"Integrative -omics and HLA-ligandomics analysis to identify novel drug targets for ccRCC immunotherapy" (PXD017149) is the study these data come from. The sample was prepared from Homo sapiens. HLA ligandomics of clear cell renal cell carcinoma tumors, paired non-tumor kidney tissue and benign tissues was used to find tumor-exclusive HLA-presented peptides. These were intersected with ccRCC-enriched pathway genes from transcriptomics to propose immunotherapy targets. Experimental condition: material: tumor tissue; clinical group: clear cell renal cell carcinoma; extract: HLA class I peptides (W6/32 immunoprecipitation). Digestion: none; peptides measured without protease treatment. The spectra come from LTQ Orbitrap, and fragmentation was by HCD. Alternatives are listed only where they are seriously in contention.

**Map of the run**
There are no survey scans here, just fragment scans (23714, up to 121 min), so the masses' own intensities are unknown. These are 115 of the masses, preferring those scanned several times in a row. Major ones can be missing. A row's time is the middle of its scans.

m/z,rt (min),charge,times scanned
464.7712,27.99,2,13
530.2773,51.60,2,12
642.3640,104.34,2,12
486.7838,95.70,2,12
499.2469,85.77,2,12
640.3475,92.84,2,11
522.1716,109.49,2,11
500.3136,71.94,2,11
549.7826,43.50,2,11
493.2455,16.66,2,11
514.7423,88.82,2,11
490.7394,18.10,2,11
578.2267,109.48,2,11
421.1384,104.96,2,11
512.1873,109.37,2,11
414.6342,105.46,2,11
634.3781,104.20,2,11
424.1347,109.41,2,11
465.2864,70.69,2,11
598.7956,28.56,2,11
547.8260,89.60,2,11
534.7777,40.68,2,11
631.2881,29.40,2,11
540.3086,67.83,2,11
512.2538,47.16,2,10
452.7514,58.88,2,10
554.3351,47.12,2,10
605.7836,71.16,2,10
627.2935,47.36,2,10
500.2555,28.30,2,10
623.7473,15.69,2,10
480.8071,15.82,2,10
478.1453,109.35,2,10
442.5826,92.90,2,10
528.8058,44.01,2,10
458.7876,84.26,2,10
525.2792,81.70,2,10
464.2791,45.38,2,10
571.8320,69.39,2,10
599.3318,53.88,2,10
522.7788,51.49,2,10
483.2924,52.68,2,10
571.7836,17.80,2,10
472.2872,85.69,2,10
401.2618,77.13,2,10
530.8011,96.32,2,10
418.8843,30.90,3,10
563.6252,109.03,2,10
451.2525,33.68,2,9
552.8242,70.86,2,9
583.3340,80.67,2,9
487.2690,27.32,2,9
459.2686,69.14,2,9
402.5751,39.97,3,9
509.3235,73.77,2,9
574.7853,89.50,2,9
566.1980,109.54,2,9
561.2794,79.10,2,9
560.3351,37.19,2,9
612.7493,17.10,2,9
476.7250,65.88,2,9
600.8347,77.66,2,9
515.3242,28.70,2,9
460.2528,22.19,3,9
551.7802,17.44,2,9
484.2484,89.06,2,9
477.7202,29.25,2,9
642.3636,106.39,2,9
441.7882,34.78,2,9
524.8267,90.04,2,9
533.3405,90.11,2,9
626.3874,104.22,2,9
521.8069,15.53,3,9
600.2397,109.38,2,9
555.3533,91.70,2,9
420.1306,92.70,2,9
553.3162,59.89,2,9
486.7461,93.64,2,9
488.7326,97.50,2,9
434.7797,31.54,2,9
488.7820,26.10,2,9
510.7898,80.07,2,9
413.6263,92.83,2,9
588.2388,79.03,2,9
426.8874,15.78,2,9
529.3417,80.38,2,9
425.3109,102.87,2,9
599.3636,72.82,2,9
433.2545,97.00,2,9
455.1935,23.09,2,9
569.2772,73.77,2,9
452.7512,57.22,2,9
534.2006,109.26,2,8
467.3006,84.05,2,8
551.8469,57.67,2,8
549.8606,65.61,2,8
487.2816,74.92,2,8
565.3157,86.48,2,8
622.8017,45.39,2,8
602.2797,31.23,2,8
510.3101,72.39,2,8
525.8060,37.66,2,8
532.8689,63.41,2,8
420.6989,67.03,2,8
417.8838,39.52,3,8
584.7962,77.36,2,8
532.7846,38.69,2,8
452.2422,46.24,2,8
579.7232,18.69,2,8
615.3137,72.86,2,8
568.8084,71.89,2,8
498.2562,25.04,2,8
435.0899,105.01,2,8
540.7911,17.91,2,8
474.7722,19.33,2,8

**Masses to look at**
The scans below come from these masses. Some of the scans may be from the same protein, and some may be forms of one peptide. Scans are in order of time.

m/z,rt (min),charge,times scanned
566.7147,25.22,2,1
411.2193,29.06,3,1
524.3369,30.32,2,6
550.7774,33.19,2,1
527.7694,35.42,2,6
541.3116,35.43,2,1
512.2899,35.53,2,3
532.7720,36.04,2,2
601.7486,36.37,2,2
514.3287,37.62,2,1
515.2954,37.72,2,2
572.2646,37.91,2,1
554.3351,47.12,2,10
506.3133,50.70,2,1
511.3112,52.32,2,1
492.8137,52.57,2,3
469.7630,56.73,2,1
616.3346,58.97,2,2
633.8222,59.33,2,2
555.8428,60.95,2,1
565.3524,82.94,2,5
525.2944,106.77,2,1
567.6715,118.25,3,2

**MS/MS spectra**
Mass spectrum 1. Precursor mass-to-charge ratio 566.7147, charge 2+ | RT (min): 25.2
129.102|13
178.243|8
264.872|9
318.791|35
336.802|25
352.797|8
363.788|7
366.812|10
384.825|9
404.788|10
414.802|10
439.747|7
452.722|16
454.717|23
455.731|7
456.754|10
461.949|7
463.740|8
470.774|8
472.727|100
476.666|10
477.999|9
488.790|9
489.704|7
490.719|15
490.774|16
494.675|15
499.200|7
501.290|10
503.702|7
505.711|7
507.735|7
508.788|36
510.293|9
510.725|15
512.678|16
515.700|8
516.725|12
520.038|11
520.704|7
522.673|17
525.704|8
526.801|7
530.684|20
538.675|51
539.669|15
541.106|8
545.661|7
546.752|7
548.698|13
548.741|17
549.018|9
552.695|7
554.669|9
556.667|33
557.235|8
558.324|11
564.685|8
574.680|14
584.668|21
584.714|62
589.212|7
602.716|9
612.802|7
Possible peptides: unidentified

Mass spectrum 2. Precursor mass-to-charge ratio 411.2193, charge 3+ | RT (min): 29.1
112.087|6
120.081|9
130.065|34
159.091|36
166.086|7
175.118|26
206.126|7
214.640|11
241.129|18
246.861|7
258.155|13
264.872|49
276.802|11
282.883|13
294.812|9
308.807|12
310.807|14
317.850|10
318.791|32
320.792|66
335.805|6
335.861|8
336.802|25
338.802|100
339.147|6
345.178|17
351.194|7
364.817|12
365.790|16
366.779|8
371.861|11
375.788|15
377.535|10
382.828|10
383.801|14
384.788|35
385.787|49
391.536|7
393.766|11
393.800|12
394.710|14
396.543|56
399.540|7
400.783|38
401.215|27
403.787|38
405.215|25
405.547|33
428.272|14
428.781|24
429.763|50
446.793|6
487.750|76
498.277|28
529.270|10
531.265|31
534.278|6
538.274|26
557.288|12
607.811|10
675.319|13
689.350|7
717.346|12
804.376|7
Possible peptides:
1. ERARM(+15.99)GSRPR (favoured)
Assignments: 405.547 -> precursor-17^3; 498.277 -> y4-17; 175.118 -> y1; 405.215 -> precursor-18^3; 428.272 -> y3; 258.155 -> y4^2; 717.346 -> b6; 214.640 -> y3^2; 529.270 -> b9^2; 804.376 -> b7; 689.350 -> a6; 206.126 -> y3-17^2; 112.087 -> Imm-R-17

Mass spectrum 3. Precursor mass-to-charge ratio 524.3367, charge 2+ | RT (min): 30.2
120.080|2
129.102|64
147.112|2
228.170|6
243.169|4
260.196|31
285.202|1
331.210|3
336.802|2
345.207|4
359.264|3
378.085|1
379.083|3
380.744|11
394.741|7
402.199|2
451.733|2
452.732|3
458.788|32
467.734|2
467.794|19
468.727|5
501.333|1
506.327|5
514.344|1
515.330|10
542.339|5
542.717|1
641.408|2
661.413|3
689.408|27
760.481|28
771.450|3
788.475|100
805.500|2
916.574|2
Possible peptides:
1. KRASVFVKL (secure)
Assignments: 788.475 -> b7; 458.788 -> b8^2; 260.196 -> y2; 760.481 -> a7; 689.408 -> b6; 515.330 -> precursor-18^2; 394.741 -> b7^2; 228.170 -> int. VK; 542.339 -> b5; 506.327 -> y4; 345.207 -> b6^2; 243.169 -> y2-17; 661.413 -> a6; 359.264 -> y3; 771.450 -> b7-17; 120.080 -> Imm-F; 916.574 -> b8; 285.202 -> b2; 514.344 -> a5

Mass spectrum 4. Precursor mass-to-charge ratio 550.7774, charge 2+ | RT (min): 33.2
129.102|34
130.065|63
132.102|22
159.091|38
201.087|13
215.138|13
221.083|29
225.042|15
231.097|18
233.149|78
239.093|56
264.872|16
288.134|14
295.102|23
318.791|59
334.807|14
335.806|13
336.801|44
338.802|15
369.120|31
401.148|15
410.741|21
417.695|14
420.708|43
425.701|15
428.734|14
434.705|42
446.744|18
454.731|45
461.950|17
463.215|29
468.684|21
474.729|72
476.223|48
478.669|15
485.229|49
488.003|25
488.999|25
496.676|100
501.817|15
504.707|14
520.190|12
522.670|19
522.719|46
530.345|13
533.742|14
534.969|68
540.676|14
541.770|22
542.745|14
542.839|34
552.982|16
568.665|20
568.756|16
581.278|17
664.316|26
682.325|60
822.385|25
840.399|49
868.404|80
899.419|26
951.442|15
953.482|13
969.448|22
Possible peptides:
1. GRHETTWTI (secure)
Assignments: 868.404 -> b7; 233.149 -> y2; 682.325 -> b6; 485.229 -> b8^2; 476.223 -> b8-18^2; 434.705 -> b7^2; 159.091 -> Imm-W; 664.316 -> b6-18; 541.770 -> precursor-18^2; 969.448 -> b8; 132.102 -> y1; 581.278 -> b5; 951.442 -> b8-18; 425.701 -> b7-18^2; 215.138 -> y2-18

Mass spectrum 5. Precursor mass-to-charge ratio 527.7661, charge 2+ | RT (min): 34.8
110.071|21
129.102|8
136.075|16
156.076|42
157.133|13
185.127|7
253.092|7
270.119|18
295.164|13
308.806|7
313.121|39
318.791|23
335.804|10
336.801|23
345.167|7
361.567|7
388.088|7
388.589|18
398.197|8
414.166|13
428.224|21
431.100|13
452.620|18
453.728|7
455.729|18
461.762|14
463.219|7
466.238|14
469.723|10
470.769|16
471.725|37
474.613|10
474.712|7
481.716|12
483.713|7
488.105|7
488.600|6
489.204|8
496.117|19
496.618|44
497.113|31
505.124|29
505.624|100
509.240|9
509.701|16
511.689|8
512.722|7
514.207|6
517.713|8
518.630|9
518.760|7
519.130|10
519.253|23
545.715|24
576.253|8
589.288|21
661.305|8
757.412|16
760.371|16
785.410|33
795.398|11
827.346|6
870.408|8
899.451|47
Possible peptides:
1. GRMPFPVNH (secure)
Assignments: 899.451 -> b8; 156.076 -> y1; 785.410 -> b7; 519.253 -> precursor-17^2; 589.288 -> b5; 110.071 -> Imm-H; 270.119 -> y2; 757.412 -> a7; 466.238 -> y4; 253.092 -> y2-17; 518.760 -> precursor-18^2; 345.167 -> b3

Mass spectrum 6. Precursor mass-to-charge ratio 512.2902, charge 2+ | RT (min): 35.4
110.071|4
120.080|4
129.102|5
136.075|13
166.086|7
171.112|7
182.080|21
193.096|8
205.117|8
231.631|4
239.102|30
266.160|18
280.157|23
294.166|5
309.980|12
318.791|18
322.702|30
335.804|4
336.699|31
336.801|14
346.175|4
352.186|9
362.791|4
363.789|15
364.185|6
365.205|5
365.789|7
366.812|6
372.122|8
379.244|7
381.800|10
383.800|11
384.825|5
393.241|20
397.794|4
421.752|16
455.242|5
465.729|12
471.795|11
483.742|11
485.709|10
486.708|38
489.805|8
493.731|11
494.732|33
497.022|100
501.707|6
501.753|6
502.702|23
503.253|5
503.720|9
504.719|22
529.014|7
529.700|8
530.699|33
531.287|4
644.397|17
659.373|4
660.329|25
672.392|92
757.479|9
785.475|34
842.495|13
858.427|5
Possible peptides:
1. HRAPPIIGY (secure)
Assignments: 672.392 -> b6; 785.475 -> b7; 336.699 -> b6^2; 239.102 -> y2; 280.157 -> b5^2; 182.080 -> y1; 393.241 -> b7^2; 644.397 -> a6; 421.752 -> b8^2; 842.495 -> b8; 136.075 -> Imm-Y; 757.479 -> a7; 352.186 -> y3; 365.205 -> b3; 294.166 -> b2; 110.071 -> Imm-H; 231.631 -> b4^2; 659.373 -> y6

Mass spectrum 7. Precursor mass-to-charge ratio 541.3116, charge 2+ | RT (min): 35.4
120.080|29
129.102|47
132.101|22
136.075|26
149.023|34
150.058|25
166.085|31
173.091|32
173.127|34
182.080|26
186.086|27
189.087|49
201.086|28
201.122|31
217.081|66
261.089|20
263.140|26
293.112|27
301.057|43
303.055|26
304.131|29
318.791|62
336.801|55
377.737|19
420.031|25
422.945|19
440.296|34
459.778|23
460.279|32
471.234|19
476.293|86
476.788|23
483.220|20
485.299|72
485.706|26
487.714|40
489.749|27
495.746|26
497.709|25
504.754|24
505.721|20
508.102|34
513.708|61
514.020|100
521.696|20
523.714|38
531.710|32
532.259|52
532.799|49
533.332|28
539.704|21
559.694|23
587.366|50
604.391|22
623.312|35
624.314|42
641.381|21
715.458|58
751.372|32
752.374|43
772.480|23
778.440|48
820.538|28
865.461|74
Possible peptides:
1. GRLIFKGQY (probable)
Assignments: 715.458 -> b6; 587.366 -> b5; 532.799 -> precursor-17^2; 440.296 -> b4; 120.080 -> Imm-F; 293.112 -> y2-17; 136.075 -> Imm-Y; 182.080 -> y1; 772.480 -> b7; 377.737 -> b7-18^2

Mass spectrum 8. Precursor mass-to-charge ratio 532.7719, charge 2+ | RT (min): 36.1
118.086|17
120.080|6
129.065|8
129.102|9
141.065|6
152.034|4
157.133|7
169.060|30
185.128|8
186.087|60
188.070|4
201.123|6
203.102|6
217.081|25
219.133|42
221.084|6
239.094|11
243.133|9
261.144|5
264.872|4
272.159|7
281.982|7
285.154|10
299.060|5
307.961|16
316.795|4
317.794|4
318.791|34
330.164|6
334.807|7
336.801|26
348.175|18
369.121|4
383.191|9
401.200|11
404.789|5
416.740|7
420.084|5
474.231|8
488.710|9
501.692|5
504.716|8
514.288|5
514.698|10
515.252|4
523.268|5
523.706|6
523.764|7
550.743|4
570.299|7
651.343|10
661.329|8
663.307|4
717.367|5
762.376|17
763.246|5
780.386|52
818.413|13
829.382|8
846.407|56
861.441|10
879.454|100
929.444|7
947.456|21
Possible peptides:
1. GQVERFETV (secure)
Assignments: 879.454 -> y7; 186.087 -> b2; 846.407 -> b7; 780.386 -> y6; 219.133 -> y2; 169.060 -> b2-17; 947.456 -> b8; 348.175 -> y3; 118.086 -> y1; 762.376 -> y6-18; 818.413 -> a7; 285.154 -> b3; 651.343 -> y5; 861.441 -> y7-18; 474.231 -> b8^2; 829.382 -> b7-17; 929.444 -> b8-18; 570.299 -> b5; 523.764 -> precursor-18^2; 201.123 -> y2-18; 120.080 -> Imm-F; 330.164 -> y3-18; 717.367 -> b6

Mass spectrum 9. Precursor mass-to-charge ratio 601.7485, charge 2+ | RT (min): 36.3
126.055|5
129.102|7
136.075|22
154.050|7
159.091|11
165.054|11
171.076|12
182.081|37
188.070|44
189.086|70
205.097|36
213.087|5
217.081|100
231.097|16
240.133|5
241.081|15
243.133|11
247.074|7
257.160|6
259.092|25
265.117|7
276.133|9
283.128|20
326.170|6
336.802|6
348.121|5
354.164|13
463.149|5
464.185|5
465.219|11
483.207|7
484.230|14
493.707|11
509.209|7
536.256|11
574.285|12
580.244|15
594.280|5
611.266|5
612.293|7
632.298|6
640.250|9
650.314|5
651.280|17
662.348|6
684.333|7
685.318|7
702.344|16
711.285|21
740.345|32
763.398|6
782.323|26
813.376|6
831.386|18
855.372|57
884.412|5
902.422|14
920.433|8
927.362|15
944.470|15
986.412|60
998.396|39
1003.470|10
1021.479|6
Possible peptides:
1. SEMDGAQHAAW (secure)
Assignments: 217.081 -> b2; 189.086 -> a2; 986.412 -> y9; 855.372 -> y8; 998.396 -> b10; 205.097 -> y1; 740.345 -> y7; 927.362 -> b9; 484.230 -> y4; 493.707 -> y9^2; 159.091 -> Imm-W; 276.133 -> y2; 247.074 -> int. MD; 348.121 -> b3; 463.149 -> b4; 464.185 -> b9^2

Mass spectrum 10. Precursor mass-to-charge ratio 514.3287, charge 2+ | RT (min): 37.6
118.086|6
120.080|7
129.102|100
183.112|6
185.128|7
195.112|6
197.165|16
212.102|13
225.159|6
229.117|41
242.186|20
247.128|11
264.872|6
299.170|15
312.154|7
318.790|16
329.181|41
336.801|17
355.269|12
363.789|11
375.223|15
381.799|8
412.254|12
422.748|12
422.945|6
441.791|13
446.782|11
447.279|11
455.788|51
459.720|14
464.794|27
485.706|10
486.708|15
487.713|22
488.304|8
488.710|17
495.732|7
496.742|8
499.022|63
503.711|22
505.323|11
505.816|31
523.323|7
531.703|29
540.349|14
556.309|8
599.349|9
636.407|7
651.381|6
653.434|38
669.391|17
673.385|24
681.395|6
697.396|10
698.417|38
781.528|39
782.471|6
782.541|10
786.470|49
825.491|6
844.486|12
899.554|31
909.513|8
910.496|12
Possible peptides:
1. KLLGQLKEV (secure)
Assignments: 455.788 -> b8^2; 786.470 -> y7; 229.117 -> y2-18; 781.528 -> b7; 653.434 -> b6; 899.554 -> y8; 505.816 -> precursor-17^2; 673.385 -> y6; 242.186 -> b2; 375.223 -> y3; 299.170 -> int. LGQ; 540.349 -> b5; 412.254 -> int. LLGQ; 355.269 -> b3; 447.279 -> b8-17^2; 446.782 -> b8-18^2; 505.323 -> precursor-18^2; 247.128 -> y2; 488.304 -> y4; 523.323 -> b5-17; 636.407 -> b6-17; 118.086 -> y1; 225.159 -> b2-17

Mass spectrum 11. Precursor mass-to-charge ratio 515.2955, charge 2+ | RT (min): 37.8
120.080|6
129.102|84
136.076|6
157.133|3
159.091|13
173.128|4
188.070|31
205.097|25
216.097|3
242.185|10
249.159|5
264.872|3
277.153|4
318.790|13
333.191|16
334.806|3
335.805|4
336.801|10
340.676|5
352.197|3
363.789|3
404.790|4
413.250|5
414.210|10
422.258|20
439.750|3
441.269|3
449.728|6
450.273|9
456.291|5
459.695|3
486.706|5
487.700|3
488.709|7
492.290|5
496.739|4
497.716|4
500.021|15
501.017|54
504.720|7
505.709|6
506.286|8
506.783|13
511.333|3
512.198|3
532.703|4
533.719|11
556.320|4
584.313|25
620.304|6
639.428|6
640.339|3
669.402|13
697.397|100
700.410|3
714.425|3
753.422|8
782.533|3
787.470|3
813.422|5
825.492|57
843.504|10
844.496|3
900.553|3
Possible peptides:
1. GEARAVLKW (secure)
Assignments: 697.397 -> b7; 825.492 -> b8; 205.097 -> y1; 584.313 -> b6; 422.258 -> y7^2; 333.191 -> y2; 669.402 -> a7; 506.783 -> precursor-17^2; 159.091 -> Imm-W; 242.185 -> int. LK; 414.210 -> b4; 506.286 -> precursor-18^2; 413.250 -> b8^2; 556.320 -> a6

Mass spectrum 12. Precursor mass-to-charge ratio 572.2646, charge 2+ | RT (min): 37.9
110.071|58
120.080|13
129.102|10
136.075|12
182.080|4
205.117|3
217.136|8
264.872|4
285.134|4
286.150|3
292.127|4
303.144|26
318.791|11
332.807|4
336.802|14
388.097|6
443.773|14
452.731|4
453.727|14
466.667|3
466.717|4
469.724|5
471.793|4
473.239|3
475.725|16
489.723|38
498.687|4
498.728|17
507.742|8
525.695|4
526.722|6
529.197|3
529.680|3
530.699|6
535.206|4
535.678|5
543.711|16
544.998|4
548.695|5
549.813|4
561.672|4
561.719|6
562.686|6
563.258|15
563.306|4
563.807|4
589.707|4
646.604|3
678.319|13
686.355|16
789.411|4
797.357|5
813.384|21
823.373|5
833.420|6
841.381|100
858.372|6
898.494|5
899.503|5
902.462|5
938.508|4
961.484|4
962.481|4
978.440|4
Possible peptides:
1. ERFSGTYHF (secure)
Assignments: 841.381 -> b7; 110.071 -> Imm-H; 489.723 -> b8^2; 303.144 -> y2; 813.384 -> a7; 563.258 -> precursor-18^2; 678.319 -> b6; 120.080 -> Imm-F; 136.075 -> Imm-Y; 507.742 -> y8^2; 858.372 -> y7; 823.373 -> b7-18; 292.127 -> int. FSG; 978.440 -> b8; 285.134 -> y2-18; 286.150 -> b2

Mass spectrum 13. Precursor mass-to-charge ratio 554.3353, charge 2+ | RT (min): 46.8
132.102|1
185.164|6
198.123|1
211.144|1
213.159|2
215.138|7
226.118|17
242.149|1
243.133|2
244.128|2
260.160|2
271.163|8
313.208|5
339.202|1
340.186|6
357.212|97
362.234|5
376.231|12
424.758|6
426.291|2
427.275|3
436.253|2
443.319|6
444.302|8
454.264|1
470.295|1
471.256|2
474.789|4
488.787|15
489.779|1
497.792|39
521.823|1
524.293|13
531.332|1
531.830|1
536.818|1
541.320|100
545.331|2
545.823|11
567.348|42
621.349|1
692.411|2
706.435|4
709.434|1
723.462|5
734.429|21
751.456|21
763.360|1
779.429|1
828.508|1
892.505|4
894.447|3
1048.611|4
Possible peptides:
1. RRLDPIPQL (secure)
Assignments: 541.320 -> b4; 357.212 -> y3; 567.348 -> y5; 751.456 -> b6; 734.429 -> b6-17; 226.118 -> int. PQ; 488.787 -> b8^2; 524.293 -> b4-17; 376.231 -> b6^2; 545.823 -> precursor-17^2; 271.163 -> b4^2; 340.186 -> y3-17; 424.758 -> b7^2; 723.462 -> a6; 313.208 -> b2; 260.160 -> y2; 243.133 -> y2-17; 545.331 -> precursor-18^2; 436.253 -> int. PIPQ; 426.291 -> b3; 132.102 -> y1; 339.202 -> y3-18; 198.123 -> int. PQ-28; 242.149 -> y2-18; 211.144 -> int. PI; 621.349 -> b5-17; 470.295 -> y4

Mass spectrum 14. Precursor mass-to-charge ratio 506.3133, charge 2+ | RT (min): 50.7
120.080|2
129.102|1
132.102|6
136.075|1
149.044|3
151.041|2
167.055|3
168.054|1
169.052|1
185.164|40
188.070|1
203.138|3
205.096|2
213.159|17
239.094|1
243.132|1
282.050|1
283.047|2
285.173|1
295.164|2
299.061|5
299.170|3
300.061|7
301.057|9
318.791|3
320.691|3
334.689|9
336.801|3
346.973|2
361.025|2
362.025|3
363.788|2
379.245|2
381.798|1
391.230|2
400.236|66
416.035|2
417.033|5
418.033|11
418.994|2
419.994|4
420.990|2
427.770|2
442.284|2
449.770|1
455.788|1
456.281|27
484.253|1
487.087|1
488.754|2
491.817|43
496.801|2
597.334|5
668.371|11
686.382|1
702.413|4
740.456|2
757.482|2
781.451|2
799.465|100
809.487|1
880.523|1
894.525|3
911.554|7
Possible peptides:
1. IVPTRELAL (favoured)
2. LVPTRELAL (outside chance)
3. LVLAPTREL (outside chance)
Assignments (first sequence): 799.465 -> y7; 400.236 -> y7^2; 185.164 -> a2; 213.159 -> b2; 668.371 -> int. PTRELA; 132.102 -> y1; 597.334 -> int. PTREL; 702.413 -> y6; 203.138 -> y2; 391.230 -> y7-18^2; 781.451 -> y7-18; 880.523 -> b8; 449.770 -> y8^2; 809.487 -> b7; 484.253 -> int. PTRE; 243.132 -> int. EL

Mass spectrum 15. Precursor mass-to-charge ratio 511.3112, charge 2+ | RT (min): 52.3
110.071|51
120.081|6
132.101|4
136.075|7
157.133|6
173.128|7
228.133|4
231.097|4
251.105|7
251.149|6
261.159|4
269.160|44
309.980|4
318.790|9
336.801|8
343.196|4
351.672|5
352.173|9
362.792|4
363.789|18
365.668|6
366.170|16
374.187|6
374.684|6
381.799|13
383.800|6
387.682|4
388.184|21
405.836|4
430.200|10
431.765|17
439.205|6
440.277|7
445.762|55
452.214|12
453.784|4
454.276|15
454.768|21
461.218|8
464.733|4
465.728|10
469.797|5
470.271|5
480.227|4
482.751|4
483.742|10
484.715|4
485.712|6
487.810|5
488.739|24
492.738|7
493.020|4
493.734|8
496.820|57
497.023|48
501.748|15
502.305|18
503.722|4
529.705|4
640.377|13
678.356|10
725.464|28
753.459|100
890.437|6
Possible peptides:
1. RLAELGLHL (secure)
Assignments: 753.459 -> b7; 445.762 -> b8^2; 110.071 -> Imm-H; 269.160 -> y2; 725.464 -> a7; 502.305 -> precursor-18^2; 640.377 -> b6; 251.149 -> y2-18; 470.271 -> b4; 132.101 -> y1

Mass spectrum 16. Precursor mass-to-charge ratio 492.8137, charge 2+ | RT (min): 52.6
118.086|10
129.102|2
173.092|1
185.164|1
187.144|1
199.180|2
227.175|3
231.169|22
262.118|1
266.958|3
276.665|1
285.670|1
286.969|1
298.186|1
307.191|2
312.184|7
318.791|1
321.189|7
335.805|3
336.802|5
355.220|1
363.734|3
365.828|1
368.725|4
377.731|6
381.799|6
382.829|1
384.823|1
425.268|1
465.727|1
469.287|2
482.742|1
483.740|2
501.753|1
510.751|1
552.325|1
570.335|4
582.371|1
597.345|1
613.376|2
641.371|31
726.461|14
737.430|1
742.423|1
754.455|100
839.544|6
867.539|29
Possible peptides:
1. ARLQTALLV (secure)
Assignments: 754.455 -> b7; 641.371 -> b6; 867.539 -> b8; 231.169 -> y2; 726.461 -> a7; 118.086 -> y1; 321.189 -> b6^2; 312.184 -> b6-18^2; 839.544 -> a8; 377.731 -> b7^2; 368.725 -> b7-18^2; 570.335 -> b5; 227.175 -> int. LL; 469.287 -> b4; 613.376 -> a6; 199.180 -> int. LL-28; 276.665 -> b5-18^2; 425.268 -> b8-18^2; 285.670 -> b5^2; 552.325 -> b5-18; 737.430 -> b7-17; 173.092 -> int. TA

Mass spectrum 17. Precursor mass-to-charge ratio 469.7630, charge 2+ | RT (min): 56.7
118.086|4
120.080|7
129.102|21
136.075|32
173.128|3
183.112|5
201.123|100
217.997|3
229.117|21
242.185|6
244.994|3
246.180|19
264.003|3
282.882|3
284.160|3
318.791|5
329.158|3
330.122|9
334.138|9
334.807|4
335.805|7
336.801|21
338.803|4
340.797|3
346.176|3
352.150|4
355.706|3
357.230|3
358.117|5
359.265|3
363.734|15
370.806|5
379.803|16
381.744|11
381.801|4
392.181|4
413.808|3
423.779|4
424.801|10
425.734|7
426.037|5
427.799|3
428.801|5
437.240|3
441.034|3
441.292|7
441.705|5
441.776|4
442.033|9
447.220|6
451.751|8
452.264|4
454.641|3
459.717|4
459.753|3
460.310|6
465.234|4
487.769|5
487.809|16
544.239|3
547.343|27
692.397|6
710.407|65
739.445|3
Possible peptides:
1. DLYSTIKV (secure)
Assignments: 201.123 -> a2; 710.407 -> y6; 136.075 -> Imm-Y; 547.343 -> y5; 229.117 -> b2; 246.180 -> y2; 334.138 -> int. YST-18; 460.310 -> y4; 242.185 -> int. IK; 692.397 -> y6-18; 118.086 -> y1; 465.234 -> int. LYST; 352.150 -> int. YST; 392.181 -> b3; 355.706 -> y6^2; 359.265 -> y3

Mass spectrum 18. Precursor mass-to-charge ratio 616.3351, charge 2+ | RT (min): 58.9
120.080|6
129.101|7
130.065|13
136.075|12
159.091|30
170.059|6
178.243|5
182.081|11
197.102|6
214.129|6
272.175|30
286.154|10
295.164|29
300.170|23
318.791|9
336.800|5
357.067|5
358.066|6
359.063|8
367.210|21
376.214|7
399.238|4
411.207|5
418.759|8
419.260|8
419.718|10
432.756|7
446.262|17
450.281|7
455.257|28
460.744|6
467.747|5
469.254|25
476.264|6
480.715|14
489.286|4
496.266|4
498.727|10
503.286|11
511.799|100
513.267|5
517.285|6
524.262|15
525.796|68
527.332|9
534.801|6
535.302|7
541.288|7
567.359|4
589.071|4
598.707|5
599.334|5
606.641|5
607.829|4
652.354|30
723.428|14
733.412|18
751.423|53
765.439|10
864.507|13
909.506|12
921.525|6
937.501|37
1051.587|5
Possible peptides:
1. GRYFKVWLY (secure)
Assignments: 525.796 -> b8^2; 751.423 -> b6; 937.501 -> b7; 272.175 -> int. WL-28; 159.091 -> Imm-W; 652.354 -> b5; 295.164 -> y2; 469.254 -> b7^2; 300.170 -> int. WL; 367.210 -> b6-18^2; 733.412 -> b6-18; 524.262 -> b4; 723.428 -> a6; 136.075 -> Imm-Y; 909.506 -> a7; 182.081 -> y1; 286.154 -> int. VW; 527.332 -> int. KVWL; 376.214 -> b6^2; 120.080 -> Imm-F; 214.129 -> b2; 197.102 -> b2-17; 460.744 -> b7-17^2; 517.285 -> b8-17^2; 496.266 -> a4; 399.238 -> int. VWL

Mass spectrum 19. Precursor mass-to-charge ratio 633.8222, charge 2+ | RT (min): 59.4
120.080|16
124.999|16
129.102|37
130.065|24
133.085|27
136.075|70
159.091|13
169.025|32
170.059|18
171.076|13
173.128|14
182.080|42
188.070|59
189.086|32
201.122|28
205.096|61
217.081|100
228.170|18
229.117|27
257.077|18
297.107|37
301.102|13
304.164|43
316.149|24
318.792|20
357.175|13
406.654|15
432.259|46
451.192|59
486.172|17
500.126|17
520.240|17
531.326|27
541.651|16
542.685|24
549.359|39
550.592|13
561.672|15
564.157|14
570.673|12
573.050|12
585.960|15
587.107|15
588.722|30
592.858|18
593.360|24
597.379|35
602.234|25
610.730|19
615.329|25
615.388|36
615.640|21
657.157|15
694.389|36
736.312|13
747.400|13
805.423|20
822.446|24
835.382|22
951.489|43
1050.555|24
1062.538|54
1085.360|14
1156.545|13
Possible peptides:
1. SEVEQYVKVW (secure)
Assignments: 217.081 -> b2; 136.075 -> Imm-Y; 205.096 -> y1; 1062.538 -> b9; 432.259 -> y3; 304.164 -> y2; 951.489 -> y7; 694.389 -> y5; 189.086 -> a2; 531.326 -> y4; 316.149 -> b3; 822.446 -> y6; 1050.555 -> y8; 835.382 -> b7; 805.423 -> y6-17; 520.240 -> int. VEQY; 357.175 -> int. VEQ; 159.091 -> Imm-W; 736.312 -> b6

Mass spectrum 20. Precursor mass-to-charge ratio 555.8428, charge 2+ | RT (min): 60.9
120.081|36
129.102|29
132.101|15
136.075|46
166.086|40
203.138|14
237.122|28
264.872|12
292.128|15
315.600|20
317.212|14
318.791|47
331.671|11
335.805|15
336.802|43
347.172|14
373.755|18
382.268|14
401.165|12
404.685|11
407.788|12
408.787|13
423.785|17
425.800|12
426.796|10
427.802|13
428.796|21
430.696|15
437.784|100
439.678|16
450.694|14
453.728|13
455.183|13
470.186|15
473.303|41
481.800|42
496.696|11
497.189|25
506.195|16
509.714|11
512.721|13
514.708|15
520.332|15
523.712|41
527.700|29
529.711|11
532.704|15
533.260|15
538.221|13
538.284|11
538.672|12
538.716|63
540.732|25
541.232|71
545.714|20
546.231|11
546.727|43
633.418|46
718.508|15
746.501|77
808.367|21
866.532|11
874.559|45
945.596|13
Possible peptides:
1. HRLLLIQAF (secure)
Assignments: 437.784 -> b7^2; 746.501 -> b6; 633.418 -> b5; 874.559 -> b7; 473.303 -> b8^2; 166.086 -> y1; 120.081 -> Imm-F; 237.122 -> y2; 373.755 -> b6^2; 520.332 -> b4; 718.508 -> a6; 347.172 -> y3-18; 317.212 -> b5^2; 945.596 -> b8

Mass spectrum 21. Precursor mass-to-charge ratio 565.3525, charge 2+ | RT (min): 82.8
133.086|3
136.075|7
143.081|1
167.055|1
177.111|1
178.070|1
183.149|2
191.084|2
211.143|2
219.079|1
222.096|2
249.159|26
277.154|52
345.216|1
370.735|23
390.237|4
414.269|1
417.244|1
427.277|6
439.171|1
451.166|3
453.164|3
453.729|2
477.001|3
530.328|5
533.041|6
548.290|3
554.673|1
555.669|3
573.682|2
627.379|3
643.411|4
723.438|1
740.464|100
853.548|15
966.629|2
Possible peptides:
1. YLIPLLERL (secure)
Assignments: 740.464 -> y6; 277.154 -> b2; 249.159 -> a2; 370.735 -> y6^2; 853.548 -> y7; 136.075 -> Imm-Y; 427.277 -> y7^2; 530.328 -> y4; 643.411 -> y5; 390.237 -> b3; 183.149 -> int. IP-28; 211.143 -> int. IP; 966.629 -> y8; 723.438 -> y6-17; 417.244 -> y3

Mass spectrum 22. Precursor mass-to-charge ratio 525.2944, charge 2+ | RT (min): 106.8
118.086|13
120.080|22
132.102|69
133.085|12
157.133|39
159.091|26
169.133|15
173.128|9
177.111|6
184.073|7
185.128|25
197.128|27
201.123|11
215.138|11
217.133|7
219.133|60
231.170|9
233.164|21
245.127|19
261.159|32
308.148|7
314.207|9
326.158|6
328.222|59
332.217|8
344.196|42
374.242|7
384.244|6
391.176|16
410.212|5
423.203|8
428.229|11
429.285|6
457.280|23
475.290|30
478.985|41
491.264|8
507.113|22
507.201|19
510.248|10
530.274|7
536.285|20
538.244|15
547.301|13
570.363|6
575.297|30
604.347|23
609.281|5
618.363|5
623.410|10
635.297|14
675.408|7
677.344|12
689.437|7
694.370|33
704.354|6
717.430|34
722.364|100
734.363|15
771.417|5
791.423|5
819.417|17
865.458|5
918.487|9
Possible peptides:
1. ALWGFFPVL (secure)
Assignments: 722.364 -> b6; 132.102 -> y1; 328.222 -> y3; 344.196 -> int. FPV; 157.133 -> a2; 694.370 -> a6; 575.297 -> b5; 475.290 -> y4; 159.091 -> Imm-W; 185.128 -> b2; 457.280 -> y4-18; 120.080 -> Imm-F; 819.417 -> b7; 391.176 -> int. WGF; 538.244 -> int. WGFF; 547.301 -> a5; 428.229 -> b4; 918.487 -> b8; 231.170 -> y2; 491.264 -> int. FFPV; 704.354 -> b6-18; 791.423 -> a7; 865.458 -> y7

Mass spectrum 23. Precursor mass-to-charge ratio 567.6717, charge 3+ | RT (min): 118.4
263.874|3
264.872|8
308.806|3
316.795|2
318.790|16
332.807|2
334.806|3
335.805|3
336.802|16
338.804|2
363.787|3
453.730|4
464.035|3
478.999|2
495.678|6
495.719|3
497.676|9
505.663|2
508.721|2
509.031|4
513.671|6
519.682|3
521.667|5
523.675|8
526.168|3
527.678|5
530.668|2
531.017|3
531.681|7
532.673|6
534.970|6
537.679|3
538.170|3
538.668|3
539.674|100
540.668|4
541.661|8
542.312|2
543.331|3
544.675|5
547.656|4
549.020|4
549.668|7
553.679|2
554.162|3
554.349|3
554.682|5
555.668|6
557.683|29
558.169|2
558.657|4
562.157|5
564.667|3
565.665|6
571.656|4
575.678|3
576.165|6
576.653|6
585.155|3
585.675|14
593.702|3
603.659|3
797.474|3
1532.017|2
Possible peptides: none found

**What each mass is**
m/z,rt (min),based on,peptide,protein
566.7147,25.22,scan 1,not assigned,-
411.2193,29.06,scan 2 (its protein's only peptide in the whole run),ERARM(+15.99)GSRPR (uncertain),"CDYL, if the peptide is right (rests on one peptide)"
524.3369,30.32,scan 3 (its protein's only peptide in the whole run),KRASVFVKL,ST13P4 (or a close relative) (rests on one peptide)
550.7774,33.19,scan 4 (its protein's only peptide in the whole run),GRHETTWTI,RHOT2 (rests on one peptide)
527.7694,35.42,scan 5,GRMPFPVNH,UCHL1
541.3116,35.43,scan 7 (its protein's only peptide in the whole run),GRLIFKGQY,SETD7 (rests on one peptide)
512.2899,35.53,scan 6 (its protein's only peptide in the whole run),HRAPPIIGY,CLOCK (or a close relative) (rests on one peptide)
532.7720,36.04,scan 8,GQVERFETV,IL6ST
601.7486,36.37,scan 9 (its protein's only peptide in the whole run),SEMDGAQHAAW,ZNFX1 (rests on one peptide)
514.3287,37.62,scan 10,KLLGQLKEV,CALCOCO1
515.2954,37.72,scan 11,GEARAVLKW,QARS1
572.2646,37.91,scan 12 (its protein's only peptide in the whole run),ERFSGTYHF,STYXL1 (rests on one peptide)
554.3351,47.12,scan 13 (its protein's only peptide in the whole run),RRLDPIPQL,SARAF (rests on one peptide)
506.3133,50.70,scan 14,IVPTRELAL (I or L uncertain),DDX6 (or a close relative)
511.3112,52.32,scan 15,RLAELGLHL,CALCOCO1
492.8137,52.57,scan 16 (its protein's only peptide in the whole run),ARLQTALLV,SPTBN5 (rests on one peptide)
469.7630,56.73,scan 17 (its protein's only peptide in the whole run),DLYSTIKV,ACSL1 (rests on one peptide)
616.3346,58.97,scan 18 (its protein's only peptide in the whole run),GRYFKVWLY,CPT1A (rests on one peptide)
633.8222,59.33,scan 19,SEVEQYVKVW,DYNC1H1
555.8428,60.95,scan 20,HRLLLIQAF,DYNC1H1
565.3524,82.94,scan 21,YLIPLLERL,DDX6
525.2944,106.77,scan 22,ALWGFFPVL,EMC7
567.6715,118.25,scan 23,not assigned,-

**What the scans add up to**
- Scans 10 and 15: 2 peptides of Calcium-binding and coiled-coil domain-containing protein 1 (CALCOCO1, Q9P1Z2). These scans cover residues 267-275 and 393-401 of its 691 residues.
- Scans 14 and 21: 2 peptides of Probable ATP-dependent RNA helicase DDX6 (DDX6, P26196). These scans cover residues 150-158 and 170-178 of its 483 residues. 1 of the peptides could also come from a close relative.
- Scans 19 and 20: 2 peptides of Cytoplasmic dynein 1 heavy chain 1 (DYNC1H1, Q14204). These scans cover residues 1045-1054 and 3988-3996 of its 4646 residues.